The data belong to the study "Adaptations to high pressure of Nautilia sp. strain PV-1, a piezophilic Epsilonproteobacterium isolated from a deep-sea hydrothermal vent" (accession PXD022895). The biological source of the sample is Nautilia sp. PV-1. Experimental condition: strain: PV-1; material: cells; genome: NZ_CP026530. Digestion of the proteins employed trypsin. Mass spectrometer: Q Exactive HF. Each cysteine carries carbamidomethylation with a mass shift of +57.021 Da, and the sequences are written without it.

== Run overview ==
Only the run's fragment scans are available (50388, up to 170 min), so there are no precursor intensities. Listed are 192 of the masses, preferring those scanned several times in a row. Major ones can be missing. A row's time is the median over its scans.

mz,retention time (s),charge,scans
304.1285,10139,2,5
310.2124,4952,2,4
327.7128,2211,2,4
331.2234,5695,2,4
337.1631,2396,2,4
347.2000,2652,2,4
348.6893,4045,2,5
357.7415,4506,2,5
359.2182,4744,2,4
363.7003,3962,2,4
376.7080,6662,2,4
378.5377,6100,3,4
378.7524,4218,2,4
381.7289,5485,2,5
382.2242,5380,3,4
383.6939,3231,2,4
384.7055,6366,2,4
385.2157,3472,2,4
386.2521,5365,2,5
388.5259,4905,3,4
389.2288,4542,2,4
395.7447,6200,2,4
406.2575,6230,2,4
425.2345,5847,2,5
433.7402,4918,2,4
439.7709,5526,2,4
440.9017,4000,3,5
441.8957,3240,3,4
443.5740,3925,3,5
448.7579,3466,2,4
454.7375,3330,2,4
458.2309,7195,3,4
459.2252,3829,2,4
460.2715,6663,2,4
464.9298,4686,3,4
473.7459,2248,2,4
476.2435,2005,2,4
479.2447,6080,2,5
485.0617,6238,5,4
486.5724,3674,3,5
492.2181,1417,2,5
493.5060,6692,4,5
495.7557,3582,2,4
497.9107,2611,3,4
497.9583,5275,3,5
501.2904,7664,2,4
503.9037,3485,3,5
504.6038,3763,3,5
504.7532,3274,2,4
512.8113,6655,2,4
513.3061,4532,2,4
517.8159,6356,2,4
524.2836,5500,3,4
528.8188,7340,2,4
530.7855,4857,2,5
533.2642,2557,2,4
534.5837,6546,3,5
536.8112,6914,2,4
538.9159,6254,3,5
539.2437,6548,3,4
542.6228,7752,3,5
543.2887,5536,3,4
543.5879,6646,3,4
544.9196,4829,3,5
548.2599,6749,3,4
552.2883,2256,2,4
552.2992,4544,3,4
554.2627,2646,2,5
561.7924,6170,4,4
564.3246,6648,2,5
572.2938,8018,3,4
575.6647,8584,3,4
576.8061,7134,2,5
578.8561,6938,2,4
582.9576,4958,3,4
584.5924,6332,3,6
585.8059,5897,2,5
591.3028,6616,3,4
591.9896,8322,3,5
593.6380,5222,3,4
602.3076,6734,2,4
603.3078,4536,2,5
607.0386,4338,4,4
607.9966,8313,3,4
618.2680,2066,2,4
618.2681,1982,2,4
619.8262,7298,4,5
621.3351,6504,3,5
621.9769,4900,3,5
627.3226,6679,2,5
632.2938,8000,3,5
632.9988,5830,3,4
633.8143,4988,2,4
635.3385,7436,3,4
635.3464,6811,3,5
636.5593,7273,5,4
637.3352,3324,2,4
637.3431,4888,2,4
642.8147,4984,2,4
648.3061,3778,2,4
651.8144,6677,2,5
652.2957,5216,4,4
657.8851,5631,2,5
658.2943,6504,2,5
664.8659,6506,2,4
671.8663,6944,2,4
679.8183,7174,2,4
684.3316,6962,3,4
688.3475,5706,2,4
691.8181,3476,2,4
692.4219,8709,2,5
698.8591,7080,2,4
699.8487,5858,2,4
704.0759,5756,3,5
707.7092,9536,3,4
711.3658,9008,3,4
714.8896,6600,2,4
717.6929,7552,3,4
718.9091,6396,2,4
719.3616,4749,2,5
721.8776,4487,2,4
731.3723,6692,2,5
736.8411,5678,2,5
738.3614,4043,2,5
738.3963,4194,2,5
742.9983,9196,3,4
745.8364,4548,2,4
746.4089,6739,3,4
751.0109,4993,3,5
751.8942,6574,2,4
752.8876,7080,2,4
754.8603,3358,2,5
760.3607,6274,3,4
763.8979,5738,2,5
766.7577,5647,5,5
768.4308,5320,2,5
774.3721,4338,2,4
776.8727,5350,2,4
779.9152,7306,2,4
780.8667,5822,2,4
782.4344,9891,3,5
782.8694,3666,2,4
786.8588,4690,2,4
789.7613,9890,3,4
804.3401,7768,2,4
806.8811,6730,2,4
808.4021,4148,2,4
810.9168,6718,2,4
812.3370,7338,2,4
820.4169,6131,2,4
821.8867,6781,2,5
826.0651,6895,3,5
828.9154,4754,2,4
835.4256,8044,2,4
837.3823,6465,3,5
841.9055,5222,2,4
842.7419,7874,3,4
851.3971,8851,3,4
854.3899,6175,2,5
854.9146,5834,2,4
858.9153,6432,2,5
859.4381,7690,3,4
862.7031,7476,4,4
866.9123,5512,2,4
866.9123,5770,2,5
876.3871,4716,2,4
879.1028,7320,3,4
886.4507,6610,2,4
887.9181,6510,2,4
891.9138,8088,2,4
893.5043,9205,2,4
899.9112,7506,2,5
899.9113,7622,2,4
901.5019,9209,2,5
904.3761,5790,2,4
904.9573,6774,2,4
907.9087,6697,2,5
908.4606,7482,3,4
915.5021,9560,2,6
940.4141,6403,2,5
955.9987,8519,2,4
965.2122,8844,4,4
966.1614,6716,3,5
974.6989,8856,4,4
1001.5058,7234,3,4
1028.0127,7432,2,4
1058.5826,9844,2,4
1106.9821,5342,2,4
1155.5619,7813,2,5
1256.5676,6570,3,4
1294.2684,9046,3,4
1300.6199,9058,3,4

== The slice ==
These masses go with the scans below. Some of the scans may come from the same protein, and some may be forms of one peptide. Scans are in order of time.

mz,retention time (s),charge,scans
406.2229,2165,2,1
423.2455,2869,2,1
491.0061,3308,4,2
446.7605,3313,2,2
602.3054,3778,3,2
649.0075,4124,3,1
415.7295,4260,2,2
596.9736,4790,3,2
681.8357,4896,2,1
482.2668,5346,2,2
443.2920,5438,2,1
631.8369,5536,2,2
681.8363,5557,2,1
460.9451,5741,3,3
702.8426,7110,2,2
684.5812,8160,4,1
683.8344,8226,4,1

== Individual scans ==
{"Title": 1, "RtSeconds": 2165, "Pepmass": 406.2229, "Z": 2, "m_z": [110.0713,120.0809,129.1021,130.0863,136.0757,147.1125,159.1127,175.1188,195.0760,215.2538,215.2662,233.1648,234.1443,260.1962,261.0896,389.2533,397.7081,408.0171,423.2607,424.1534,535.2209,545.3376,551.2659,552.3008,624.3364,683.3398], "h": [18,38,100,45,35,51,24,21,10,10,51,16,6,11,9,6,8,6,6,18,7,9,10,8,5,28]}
Peptide: none found

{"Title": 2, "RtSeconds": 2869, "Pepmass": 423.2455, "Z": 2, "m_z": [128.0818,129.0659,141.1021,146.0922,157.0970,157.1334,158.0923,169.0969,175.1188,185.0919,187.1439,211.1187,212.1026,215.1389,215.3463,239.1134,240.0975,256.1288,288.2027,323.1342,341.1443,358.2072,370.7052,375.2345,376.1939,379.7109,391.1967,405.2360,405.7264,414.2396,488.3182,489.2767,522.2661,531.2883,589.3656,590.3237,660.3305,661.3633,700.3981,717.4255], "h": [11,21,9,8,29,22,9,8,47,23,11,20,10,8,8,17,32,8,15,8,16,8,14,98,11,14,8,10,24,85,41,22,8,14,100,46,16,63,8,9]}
Peptide: QQTLSIR, 0.99
Interpreted peaks: y1-NH3 at 158.0923, y1 at 175.1188, int(TL-CO) at 187.1439, int(TL) at 215.1389, b2-H2O at 239.1134, b2-NH3 at 240.0975, y2 at 288.2027, b3-NH3 at 341.1443, y3-NH3 at 358.2072, y3 at 375.2345, parent-H2O 2+ at 414.2396, y4 at 488.3182, y5 at 589.3656, y6-NH3 at 700.3981, y6 at 717.4255

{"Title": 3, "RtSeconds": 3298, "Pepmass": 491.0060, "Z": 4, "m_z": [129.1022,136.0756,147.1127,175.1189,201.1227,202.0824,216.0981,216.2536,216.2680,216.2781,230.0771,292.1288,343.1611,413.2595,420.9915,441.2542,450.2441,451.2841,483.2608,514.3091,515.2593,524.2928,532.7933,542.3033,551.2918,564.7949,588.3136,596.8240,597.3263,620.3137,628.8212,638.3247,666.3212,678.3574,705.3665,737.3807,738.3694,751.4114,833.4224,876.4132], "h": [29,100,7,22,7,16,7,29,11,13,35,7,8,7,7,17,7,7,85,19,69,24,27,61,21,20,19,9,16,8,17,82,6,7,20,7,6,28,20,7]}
Peptide: RVGGATYQVPM(+15.99)EVRPER, 0.90
Interpreted peaks: imm(Y) at 136.0756, y1 at 175.1189, int(YQ) at 292.1288, a5 at 413.2595, b5 at 441.2542, y8-CH4SO 2+ at 483.2608, a6 at 514.3091, y8 2+ at 515.2593, b6-H2O at 524.2928, y9-CH4SO 2+ at 532.7933, b6 at 542.3033, y9 2+ at 564.7949, y10-CH4SO 2+ at 596.8240, y10-NH3 2+ at 620.3137, y10 2+ at 628.8212, b7 at 705.3665, b8 at 833.4224

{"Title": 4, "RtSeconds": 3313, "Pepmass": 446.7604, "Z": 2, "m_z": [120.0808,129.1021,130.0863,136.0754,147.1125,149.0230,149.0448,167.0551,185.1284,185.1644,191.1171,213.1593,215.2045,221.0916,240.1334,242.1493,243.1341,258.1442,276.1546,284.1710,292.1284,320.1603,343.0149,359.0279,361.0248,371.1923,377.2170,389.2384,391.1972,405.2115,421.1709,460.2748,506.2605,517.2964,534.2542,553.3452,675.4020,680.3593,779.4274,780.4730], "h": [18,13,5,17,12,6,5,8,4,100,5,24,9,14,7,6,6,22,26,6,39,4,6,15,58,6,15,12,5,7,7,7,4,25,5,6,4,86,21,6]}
Peptide: IVYGAIEK, 0.99
Interpreted peaks: y1-H2O at 129.1021, y1-NH3 at 130.0863, imm(Y) at 136.0754, y1 at 147.1125, int(AI) at 185.1284, a2 at 185.1644, b2 at 213.1593, int(YG) at 221.0916, int(GAI) at 242.1493, int(IE) at 243.1341, y2-H2O at 258.1442, y2 at 276.1546, int(YGA) at 292.1284, int(VYG) at 320.1603, int(GAIE) at 371.1923, y3 at 389.2384, int(VYGA) at 391.1972, int(YGAI) at 405.2115, y4 at 460.2748, y5 at 517.2964, y6 at 680.3593, y7 at 779.4274

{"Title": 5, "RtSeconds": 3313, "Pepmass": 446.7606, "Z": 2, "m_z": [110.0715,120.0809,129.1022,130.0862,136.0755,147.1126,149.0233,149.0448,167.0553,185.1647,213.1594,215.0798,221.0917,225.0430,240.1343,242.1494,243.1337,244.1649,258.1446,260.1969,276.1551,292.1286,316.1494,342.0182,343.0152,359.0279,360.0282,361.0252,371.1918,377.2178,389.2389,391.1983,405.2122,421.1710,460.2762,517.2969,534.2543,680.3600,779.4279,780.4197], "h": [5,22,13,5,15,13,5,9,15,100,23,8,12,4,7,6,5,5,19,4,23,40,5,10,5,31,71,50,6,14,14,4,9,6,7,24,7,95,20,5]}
The same precursor as scan 4 and at about the same time. The peaks in common include scan 4's b2, y1, y2, y3, y4, y5, y6 and y7.
Peptide: IVYGAIEK, 0.99
Interpreted peaks: y1-H2O at 129.1022, y1-NH3 at 130.0862, imm(Y) at 136.0755, y1 at 147.1126, a2 at 185.1647, b2 at 213.1594, int(YG) at 221.0917, int(GAI) at 242.1494, int(IE) at 243.1337, y2-H2O at 258.1446, y2 at 276.1551, int(YGA) at 292.1286, int(GAIE) at 371.1918, y3 at 389.2389, int(VYGA) at 391.1983, int(YGAI) at 405.2122, y4 at 460.2762, y5 at 517.2969, y6 at 680.3600, y7 at 779.4279

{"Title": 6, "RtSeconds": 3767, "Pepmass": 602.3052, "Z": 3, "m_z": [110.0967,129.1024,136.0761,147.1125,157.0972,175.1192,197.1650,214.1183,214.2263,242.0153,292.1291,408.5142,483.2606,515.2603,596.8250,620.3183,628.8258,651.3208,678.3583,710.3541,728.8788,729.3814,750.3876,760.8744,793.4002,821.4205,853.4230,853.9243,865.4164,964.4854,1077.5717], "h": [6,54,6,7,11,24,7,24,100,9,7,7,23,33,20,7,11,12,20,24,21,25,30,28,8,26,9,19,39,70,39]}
Against scan 3, the neutral mass is about 156.10 Da lighter. Recurring here: scan 3's y1, y8 2+ and y10 2+.
Peptide: VGGATYQVPM(+15.99)EVRPER, 0.99
Interpreted peaks: a2 at 129.1024, imm(Y) at 136.0761, b2 at 157.0972, y1 at 175.1192, b3 at 214.1183, y8-CH4SO 2+ at 483.2606, y8 2+ at 515.2603, y10-CH4SO 2+ at 596.8250, y10-NH3 2+ at 620.3183, y10 2+ at 628.8258, y11-CH4SO 2+ at 678.3583, y11 2+ at 710.3541, y12-CH4SO 2+ at 728.8788, y12-CH4SO 2+ isotope at 729.3814, y12 2+ at 760.8744, y15-CH4SO 2+ at 821.4205, y15 2+ at 853.4230

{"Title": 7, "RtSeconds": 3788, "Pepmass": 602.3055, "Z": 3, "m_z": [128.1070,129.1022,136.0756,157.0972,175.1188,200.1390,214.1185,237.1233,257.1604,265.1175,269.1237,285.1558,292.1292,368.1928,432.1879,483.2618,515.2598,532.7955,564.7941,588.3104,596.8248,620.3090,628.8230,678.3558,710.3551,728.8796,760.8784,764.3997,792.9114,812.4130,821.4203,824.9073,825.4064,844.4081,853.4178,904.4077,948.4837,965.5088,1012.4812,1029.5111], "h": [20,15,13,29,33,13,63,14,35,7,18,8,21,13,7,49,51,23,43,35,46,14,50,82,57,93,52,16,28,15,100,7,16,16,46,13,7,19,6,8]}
The same precursor as scan 6 and at about the same time. Shared peaks include that scan's b2, b3, y1, y8 2+, y10 2+, y11 2+, y12 2+ and y15 2+.
Peptide: VGGATYQVPM(+15.99)EVRPER, 0.99
Interpreted peaks: a2 at 129.1022, imm(Y) at 136.0756, b2 at 157.0972, y1 at 175.1188, b3 at 214.1185, int(TY-CO) at 237.1233, a4 at 257.1604, int(TY) at 265.1175, b4 at 285.1558, int(YQ) at 292.1292, b5-H2O at 368.1928, y8-CH4SO 2+ at 483.2618, y8 2+ at 515.2598, y9-CH4SO 2+ at 532.7955, y9 2+ at 564.7941, y10-CH4SO 2+ at 596.8248, y10-NH3 2+ at 620.3090, y10 2+ at 628.8230, y11-CH4SO 2+ at 678.3558, y11 2+ at 710.3551, y12-CH4SO 2+ at 728.8796, y12 2+ at 760.8784, y14-CH4SO 2+ at 792.9114, y15-CH4SO 2+ at 821.4203, y14 2+ at 824.9073, y15-H2O 2+ at 844.4081, y15 2+ at 853.4178, y8-CH4SO at 965.5088, y8-NH3 at 1012.4812, y8 at 1029.5111

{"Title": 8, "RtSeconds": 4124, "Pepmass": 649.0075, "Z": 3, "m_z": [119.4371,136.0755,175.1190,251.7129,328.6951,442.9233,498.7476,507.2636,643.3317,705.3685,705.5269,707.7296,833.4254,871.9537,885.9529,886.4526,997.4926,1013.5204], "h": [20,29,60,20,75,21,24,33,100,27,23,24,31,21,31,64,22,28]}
Compared with scan 3, the neutral mass is about 15.99 Da lighter. The peaks in common include scan 3's b7, b8 and y1. Moved by the same mass, divided by the ion's charge: scan 3's y8 2+ to 507.2636.
Peptide: RVGGATYQVPMEVRPER, 0.90
Interpreted peaks: imm(Y) at 136.0755, y1 at 175.1190, y5 2+ at 328.6951, y8-NH3 2+ at 498.7476, y8 2+ at 507.2636, parent-NH3 3+ at 643.3317, b7 at 705.3685, b8 at 833.4254, b16 2+ at 885.9529, b16 2+ isotope at 886.4526, y8 at 1013.5204

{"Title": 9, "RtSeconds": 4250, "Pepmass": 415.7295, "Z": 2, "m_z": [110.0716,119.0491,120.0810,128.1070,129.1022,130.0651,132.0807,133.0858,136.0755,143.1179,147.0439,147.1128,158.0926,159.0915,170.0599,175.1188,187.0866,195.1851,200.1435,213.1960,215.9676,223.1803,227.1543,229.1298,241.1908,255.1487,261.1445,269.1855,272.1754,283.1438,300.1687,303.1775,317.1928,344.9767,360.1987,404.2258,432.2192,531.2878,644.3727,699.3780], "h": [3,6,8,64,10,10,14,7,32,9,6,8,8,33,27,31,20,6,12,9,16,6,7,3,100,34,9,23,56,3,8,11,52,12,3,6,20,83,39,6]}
Peptide: WIVDAAR, 0.99
Interpreted peaks: y1-NH3 at 158.0926, imm(W) at 159.0915, y1 at 175.1188, y2-NH3 at 229.1298, a2 at 272.1754, b2 at 300.1687, y3 at 317.1928, y4 at 432.2192, y5 at 531.2878, y6 at 644.3727

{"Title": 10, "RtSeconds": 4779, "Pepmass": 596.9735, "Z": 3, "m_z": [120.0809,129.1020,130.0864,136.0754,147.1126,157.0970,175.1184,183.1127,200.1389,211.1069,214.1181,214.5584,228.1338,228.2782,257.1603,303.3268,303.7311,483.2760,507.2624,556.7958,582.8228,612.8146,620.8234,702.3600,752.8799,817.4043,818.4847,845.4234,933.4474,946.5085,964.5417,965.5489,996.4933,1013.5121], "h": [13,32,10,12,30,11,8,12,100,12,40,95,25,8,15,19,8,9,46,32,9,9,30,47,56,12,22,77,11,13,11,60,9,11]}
Compared with scan 6, this peptide measures about 16.00 Da lighter. The peaks in common include that scan's b2, b3 and y1. Moved by the same mass, divided by the ion's charge: that scan's y8 2+ to 507.2624, y10 2+ to 620.8234, y11 2+ to 702.3600, y12 2+ to 752.8799, y15 2+ to 845.4234.
Peptide: VGGATYQVPMEVRPER, 0.99
Interpreted peaks: a2 at 129.1020, imm(Y) at 136.0754, b2 at 157.0970, y1 at 175.1184, int(QV-CO) at 200.1389, b3 at 214.1181, int(QV) at 228.1338, y8 2+ at 507.2624, y9 2+ at 556.7958, y10 2+ at 620.8234, y11 2+ at 702.3600, y12 2+ at 752.8799, y15 2+ at 845.4234, y8-NH3 at 996.4933, y8 at 1013.5121

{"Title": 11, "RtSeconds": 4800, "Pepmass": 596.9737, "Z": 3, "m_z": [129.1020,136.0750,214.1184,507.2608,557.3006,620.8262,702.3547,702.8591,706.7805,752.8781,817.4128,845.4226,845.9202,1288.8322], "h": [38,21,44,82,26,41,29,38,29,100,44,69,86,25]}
The same precursor as scan 10 and at about the same time. Recurring here: scan 10's b3, y8 2+, y10 2+, y11 2+, y12 2+ and y15 2+.
Peptide: VGGATYQVPMEVRPER, 0.90
Interpreted peaks: a2 at 129.1020, imm(Y) at 136.0750, b3 at 214.1184, y8 2+ at 507.2608, y10 2+ at 620.8262, y11 2+ at 702.3547, y11 2+ isotope at 702.8591, y12 2+ at 752.8781, y15 2+ at 845.4226, y15 2+ isotope at 845.9202

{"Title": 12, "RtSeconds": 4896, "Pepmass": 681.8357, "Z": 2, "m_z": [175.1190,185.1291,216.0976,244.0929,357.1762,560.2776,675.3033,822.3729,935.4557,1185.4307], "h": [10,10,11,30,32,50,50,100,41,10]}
Peptide: LANELFDAANER, 0.99
Interpreted peaks: y1 at 175.1190, b2 at 185.1291, int(NE-CO) at 216.0976, int(NE) at 244.0929, int(NEL) at 357.1762, y5 at 560.2776, y6 at 675.3033, y7 at 822.3729, y8 at 935.4557

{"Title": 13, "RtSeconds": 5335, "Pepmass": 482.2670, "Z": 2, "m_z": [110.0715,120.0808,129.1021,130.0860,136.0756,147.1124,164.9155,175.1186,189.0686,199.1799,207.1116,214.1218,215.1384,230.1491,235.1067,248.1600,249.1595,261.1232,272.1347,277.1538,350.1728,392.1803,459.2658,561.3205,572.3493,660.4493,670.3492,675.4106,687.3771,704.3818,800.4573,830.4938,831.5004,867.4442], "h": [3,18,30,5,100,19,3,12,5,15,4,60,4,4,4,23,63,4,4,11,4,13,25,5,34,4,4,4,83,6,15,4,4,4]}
Peptide: YLDLGINR, 0.99
Interpreted peaks: imm(Y) at 136.0756, y1 at 175.1186, a2 at 249.1595, y2-NH3 at 272.1347, b2 at 277.1538, b3 at 392.1803, y4 at 459.2658, y5 at 572.3493, y6-NH3 at 670.3492, y6 at 687.3771, y7 at 800.4573

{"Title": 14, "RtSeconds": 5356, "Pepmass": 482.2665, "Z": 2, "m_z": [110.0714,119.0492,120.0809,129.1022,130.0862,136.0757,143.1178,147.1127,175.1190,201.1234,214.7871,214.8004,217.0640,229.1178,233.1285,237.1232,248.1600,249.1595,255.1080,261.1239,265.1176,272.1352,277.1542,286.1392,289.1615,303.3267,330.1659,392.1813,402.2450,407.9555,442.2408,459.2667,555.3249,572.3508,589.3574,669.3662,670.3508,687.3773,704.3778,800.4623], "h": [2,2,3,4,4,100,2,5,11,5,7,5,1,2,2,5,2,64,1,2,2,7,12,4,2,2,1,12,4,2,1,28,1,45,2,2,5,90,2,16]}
Same precursor as scan 13 and at about the same time. Recurring here: scan 13's b2, b3, y1, y4, y5, y6 and y7.
Peptide: YLDLGINR, 0.99
Interpreted peaks: imm(Y) at 136.0757, y1 at 175.1190, int(LD-CO) at 201.1234, int(LD) at 229.1178, a2 at 249.1595, y2-NH3 at 272.1352, b2 at 277.1542, int(DLG) at 286.1392, y2 at 289.1615, b3 at 392.1813, y3 at 402.2450, y4-NH3 at 442.2408, y4 at 459.2667, y5-NH3 at 555.3249, y5 at 572.3508, y6-H2O at 669.3662, y6-NH3 at 670.3508, y6 at 687.3773, y7 at 800.4623

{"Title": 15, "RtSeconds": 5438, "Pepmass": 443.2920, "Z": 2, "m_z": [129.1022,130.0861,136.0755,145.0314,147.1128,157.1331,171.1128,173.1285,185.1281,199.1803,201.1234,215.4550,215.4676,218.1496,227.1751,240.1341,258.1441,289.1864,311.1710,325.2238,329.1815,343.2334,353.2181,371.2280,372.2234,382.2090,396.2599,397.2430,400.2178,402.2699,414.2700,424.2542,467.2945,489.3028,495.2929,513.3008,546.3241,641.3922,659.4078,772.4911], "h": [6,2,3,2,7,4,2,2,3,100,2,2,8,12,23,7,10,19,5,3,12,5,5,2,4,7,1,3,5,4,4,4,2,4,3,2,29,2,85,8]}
Peptide: LILGSIAAK, 0.99
Interpreted peaks: y1-H2O at 129.1022, y1-NH3 at 130.0861, y1 at 147.1128, int(IA-CO) at 157.1331, int(LG) at 171.1128, int(IA) at 185.1281, a2 at 199.1803, y2-NH3 at 201.1234, y2 at 218.1496, b2 at 227.1751, int(LGS-H2O) at 240.1341, int(LGS) at 258.1441, y3 at 289.1864, int(GSIA) at 329.1815, int(ILGS) at 371.2280, y4 at 402.2699, y5 at 489.3028, y6 at 546.3241, y7-H2O at 641.3922, y7 at 659.4078, y8 at 772.4911

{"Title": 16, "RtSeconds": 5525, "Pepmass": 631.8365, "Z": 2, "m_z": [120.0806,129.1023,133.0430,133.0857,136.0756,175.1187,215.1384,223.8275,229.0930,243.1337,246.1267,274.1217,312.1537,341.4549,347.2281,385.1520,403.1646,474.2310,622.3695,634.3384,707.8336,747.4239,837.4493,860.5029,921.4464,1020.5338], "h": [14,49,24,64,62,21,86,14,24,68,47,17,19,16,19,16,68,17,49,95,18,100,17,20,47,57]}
Peptide: IECIIATDISK, 0.99
Interpreted peaks: y1-H2O at 129.1023, imm(C(cam)) at 133.0430, a2 at 215.1384, b2 at 243.1337, int(CI-CO) at 246.1267, int(CI) at 274.1217, y3 at 347.2281, b3-H2O at 385.1520, b3 at 403.1646, y6 at 634.3384, y7 at 747.4239, y8 at 860.5029, y9 at 1020.5338

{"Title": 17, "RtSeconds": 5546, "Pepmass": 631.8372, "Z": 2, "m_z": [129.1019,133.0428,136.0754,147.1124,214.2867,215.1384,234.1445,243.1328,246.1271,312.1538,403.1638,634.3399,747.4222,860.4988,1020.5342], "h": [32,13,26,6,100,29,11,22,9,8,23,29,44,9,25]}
Same precursor as scan 16 and at about the same time. The peaks in common include that scan's b2, b3, y6, y7, y8 and y9.
Peptide: IECIIATDISK, 0.99
Interpreted peaks: y1-H2O at 129.1019, imm(C(cam)) at 133.0428, y1 at 147.1124, a2 at 215.1384, y2 at 234.1445, b2 at 243.1328, b3 at 403.1638, y6 at 634.3399, y7 at 747.4222, y8 at 860.4988, y9 at 1020.5342

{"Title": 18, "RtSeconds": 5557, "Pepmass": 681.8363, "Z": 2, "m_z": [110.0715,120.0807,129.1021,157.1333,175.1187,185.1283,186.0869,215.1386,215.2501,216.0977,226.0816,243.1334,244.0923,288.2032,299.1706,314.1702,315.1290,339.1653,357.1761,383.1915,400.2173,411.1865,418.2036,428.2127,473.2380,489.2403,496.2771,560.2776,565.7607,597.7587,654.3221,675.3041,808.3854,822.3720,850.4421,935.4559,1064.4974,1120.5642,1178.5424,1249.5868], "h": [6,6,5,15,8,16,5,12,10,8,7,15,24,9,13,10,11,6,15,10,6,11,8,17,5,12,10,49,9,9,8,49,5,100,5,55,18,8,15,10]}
The same precursor as scan 12, but 11 min later. Shared peaks include scan 12's b2, y1, y5, y6, y7 and y8.
Peptide: LANELFDAANER, 0.99
Interpreted peaks: imm(F) at 120.0807, a2 at 157.1333, y1 at 175.1187, b2 at 185.1283, int(AN) at 186.0869, int(EL-CO) at 215.1386, int(NE-CO) at 216.0977, int(NE-H2O) at 226.0816, int(EL) at 243.1334, int(NE) at 244.0923, b3 at 299.1706, int(ANE) at 315.1290, int(NEL-H2O) at 339.1653, int(NEL) at 357.1761, a4 at 400.2173, b4-NH3 at 411.1865, y3 at 418.2036, b4 at 428.2127, y4 at 489.2403, y5 at 560.2776, y6 at 675.3041, y7 at 822.3720, y8 at 935.4559, y9 at 1064.4974, y10 at 1178.5424, y11 at 1249.5868

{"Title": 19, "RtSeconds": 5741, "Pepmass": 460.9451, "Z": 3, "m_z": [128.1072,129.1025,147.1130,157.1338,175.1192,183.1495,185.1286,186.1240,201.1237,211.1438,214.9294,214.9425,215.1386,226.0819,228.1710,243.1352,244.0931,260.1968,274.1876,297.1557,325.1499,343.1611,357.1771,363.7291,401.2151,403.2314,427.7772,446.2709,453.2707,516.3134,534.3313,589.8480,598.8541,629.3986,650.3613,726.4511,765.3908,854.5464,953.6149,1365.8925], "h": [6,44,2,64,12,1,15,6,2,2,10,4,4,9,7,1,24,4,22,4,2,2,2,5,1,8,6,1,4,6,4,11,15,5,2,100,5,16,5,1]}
Peptide: AIENVKPLLEVR, 0.99
Interpreted peaks: a2 at 157.1338, y1 at 175.1192, int(PL-CO) at 183.1495, b2 at 185.1286, int(PL) at 211.1438, int(IE-CO) at 215.1386, int(EN-H2O) at 226.0819, int(VK) at 228.1710, int(IE) at 243.1352, int(EN) at 244.0931, y2 at 274.1876, int(ENV-H2O) at 325.1499, int(ENV) at 343.1611, int(IEN) at 357.1771, y6 2+ at 363.7291, y3 at 403.2314, y7 2+ at 427.7772, int(PLLE) at 453.2707, y4 at 516.3134, y9 2+ at 534.3313, y10-H2O 2+ at 589.8480, y10 2+ at 598.8541, y5 at 629.3986, y6 at 726.4511, y7 at 854.5464, y8 at 953.6149

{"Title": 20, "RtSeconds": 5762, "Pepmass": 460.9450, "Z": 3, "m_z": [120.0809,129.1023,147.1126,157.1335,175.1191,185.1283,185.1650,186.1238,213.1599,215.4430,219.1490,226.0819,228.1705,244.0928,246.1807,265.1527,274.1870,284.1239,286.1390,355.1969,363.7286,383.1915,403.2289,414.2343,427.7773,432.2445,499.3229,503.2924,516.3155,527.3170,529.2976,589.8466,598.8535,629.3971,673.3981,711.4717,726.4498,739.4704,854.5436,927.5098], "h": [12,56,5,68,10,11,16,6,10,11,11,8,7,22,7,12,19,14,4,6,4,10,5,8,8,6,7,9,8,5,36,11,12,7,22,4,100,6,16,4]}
Same precursor as scan 19 and at about the same time. The peaks in common include that scan's y3, y4, y5, y6, y6 2+, y7, y7 2+ and y10 2+.
Peptide: AIENVKPLLEVR, 0.99
Interpreted peaks: a2 at 157.1335, y1 at 175.1191, b2 at 185.1283, int(EN-H2O) at 226.0819, int(VK) at 228.1705, int(EN) at 244.0928, y2 at 274.1870, y6 2+ at 363.7286, y3 at 403.2289, y7 2+ at 427.7773, y4 at 516.3155, y10-H2O 2+ at 589.8466, y10 2+ at 598.8535, y5 at 629.3971, y6 at 726.4498, y7 at 854.5436

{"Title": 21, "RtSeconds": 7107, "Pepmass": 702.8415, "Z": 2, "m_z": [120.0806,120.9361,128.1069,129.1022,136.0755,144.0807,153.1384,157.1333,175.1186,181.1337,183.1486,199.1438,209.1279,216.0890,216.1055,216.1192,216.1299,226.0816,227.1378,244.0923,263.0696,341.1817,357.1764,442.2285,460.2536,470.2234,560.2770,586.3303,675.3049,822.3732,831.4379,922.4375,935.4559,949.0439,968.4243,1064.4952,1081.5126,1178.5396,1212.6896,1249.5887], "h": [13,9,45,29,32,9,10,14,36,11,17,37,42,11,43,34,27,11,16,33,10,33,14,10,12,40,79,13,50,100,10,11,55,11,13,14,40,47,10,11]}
Relative to scan 18, this peptide measures about 42.01 Da heavier. The peaks in common include that scan's y1, y5, y6, y7, y8, y9, y10 and y11. Moved by the same mass: that scan's b2 to 227.1378, b3 to 341.1817, b4 to 470.2234.
Peptide: (+42.01)-LANELFDAANER, 0.85
Interpreted peaks: imm(F) at 120.0806, a1 at 128.1069, y1 at 175.1186, a2 at 199.1438, b2-H2O at 209.1279, int(NE-H2O) at 226.0816, b2 at 227.1378, int(NE) at 244.0923, b3 at 341.1817, int(NEL) at 357.1764, a4 at 442.2285, b4 at 470.2234, y5 at 560.2770, y6 at 675.3049, y7 at 822.3732, y8 at 935.4559, y9 at 1064.4952, y10 at 1178.5396, y11 at 1249.5887

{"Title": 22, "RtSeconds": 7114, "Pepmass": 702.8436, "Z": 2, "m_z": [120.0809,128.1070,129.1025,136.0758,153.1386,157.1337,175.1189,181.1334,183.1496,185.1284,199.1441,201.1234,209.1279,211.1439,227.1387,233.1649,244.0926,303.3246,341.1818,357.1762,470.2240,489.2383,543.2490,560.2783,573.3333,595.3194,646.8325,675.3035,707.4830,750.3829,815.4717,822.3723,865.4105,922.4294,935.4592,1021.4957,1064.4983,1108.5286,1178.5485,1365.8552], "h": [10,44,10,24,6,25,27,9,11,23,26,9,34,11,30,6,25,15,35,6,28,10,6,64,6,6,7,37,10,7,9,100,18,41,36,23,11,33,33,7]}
Same precursor as scan 21 and at about the same time. The peaks in common include that scan's b4, y1, y5, y6, y7, y8, y9 and y10.
Peptide: (+42.01)-LANELFDAANER, 0.85
Interpreted peaks: imm(F) at 120.0809, a1 at 128.1070, y1 at 175.1189, a2 at 199.1441, b2-H2O at 209.1279, b2 at 227.1387, int(NE) at 244.0926, b3 at 341.1818, int(NEL) at 357.1762, b4 at 470.2240, y4 at 489.2383, y5-NH3 at 543.2490, y5 at 560.2783, y6 at 675.3035, y7 at 822.3723, y8 at 935.4592, y9 at 1064.4983, y10 at 1178.5485

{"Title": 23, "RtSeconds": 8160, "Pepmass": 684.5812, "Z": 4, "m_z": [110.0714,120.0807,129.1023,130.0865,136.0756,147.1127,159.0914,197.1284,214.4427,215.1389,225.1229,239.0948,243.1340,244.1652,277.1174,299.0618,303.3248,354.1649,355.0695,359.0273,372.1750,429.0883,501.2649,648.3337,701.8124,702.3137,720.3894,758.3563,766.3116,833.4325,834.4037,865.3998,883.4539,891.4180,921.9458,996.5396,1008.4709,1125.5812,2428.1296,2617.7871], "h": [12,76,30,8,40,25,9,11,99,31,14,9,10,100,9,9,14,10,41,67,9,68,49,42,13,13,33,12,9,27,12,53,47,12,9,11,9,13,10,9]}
Peptide: RFEEM(+15.99)GAEWLHIVDLN(+0.98)GAFAGEPK as its M+2 isotope, 0.90
Interpreted peaks: imm(H) at 110.0714, imm(F) at 120.0807, y1-H2O at 129.1023, y1-NH3 at 130.0865, y1 at 147.1127, imm(W) at 159.0914, y2 at 244.1652, y5 at 501.2649, y6 at 648.3337, b11 2+ at 701.8124, b11 2+ isotope at 702.3137, b12 2+ at 758.3563, b6 at 766.3116, b14 2+ at 865.3998, y9 at 891.4180, b15 2+ at 921.9458

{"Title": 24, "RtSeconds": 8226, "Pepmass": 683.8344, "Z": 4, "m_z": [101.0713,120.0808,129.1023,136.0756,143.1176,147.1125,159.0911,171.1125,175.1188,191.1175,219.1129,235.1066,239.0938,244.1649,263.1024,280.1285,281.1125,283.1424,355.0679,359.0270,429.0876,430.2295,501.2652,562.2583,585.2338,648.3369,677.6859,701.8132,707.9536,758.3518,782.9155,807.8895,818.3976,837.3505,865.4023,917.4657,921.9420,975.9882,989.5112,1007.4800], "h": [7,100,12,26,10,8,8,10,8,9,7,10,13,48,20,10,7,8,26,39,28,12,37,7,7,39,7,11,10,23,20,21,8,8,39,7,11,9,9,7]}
Peptide: RFEEM(+15.99)GAEWLHIVDLNGAFAGEPK, 0.99
Interpreted peaks: imm(F) at 120.0808, y1-H2O at 129.1023, y1 at 147.1125, imm(W) at 159.0911, int(AF-CO) at 191.1175, int(AF) at 219.1129, y2 at 244.1649, y4 at 430.2295, y5 at 501.2652, b4 at 562.2583, y6 at 648.3369, b11 2+ at 701.8132, b12 2+ at 758.3518, b13 2+ at 807.8895, b7 at 837.3505, b14 2+ at 865.4023, b15 2+ at 921.9420, b17 2+ at 1007.4800

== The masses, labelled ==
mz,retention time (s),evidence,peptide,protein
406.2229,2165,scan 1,unlabelled,-
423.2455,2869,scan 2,QQTLSIR,rpsG
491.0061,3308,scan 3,RVGGATYQVPM(+15.99)EVRPER,rpsG
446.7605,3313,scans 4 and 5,IVYGAIEK,rpsG
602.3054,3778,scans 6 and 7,VGGATYQVPM(+15.99)EVRPER,rpsG
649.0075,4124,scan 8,RVGGATYQVPMEVRPER,rpsG
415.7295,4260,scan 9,WIVDAAR,rpsG
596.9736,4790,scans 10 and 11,VGGATYQVPMEVRPER,rpsG
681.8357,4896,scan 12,LANELFDAANER,rpsG
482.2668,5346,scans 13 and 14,YLDLGINR,hisA
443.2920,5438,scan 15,LILGSIAAK,hisA
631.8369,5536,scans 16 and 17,IECIIATDISK,hisA
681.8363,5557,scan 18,LANELFDAANER,rpsG
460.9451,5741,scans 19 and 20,AIENVKPLLEVR,rpsG
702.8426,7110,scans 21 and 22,(+42.01)-LANELFDAANER,rpsG
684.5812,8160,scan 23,RFEEM(+15.99)GAEWLHIVDLN(+0.98)GAFAGEPK as its M+2 isotope,hisA
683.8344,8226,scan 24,RFEEM(+15.99)GAEWLHIVDLNGAFAGEPK,hisA

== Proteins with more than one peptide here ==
- Scans 2, 3, 4, 5, 6, 7, 8, 9, 10, 11, 12, 18, 19, 20, 21 and 22: 7 peptides of Small ribosomal subunit protein uS7 (rpsG, B9L7J9, Nautilia profundicola). These scans cover residues 41-48, 64-75, 78-108 and 119-130 of its 155 residues.
- Scans 13, 14, 15, 16, 17, 23 and 24: 4 peptides of 1-(5-phosphoribosyl)-5-[(5-phosphoribosylamino)methylideneamino] imidazole-4-carboxamide isomerase (hisA, B9L7G2, Nautilia profundicola). These scans cover residues 38-61, 92-108 and 158-168 of its 235 residues.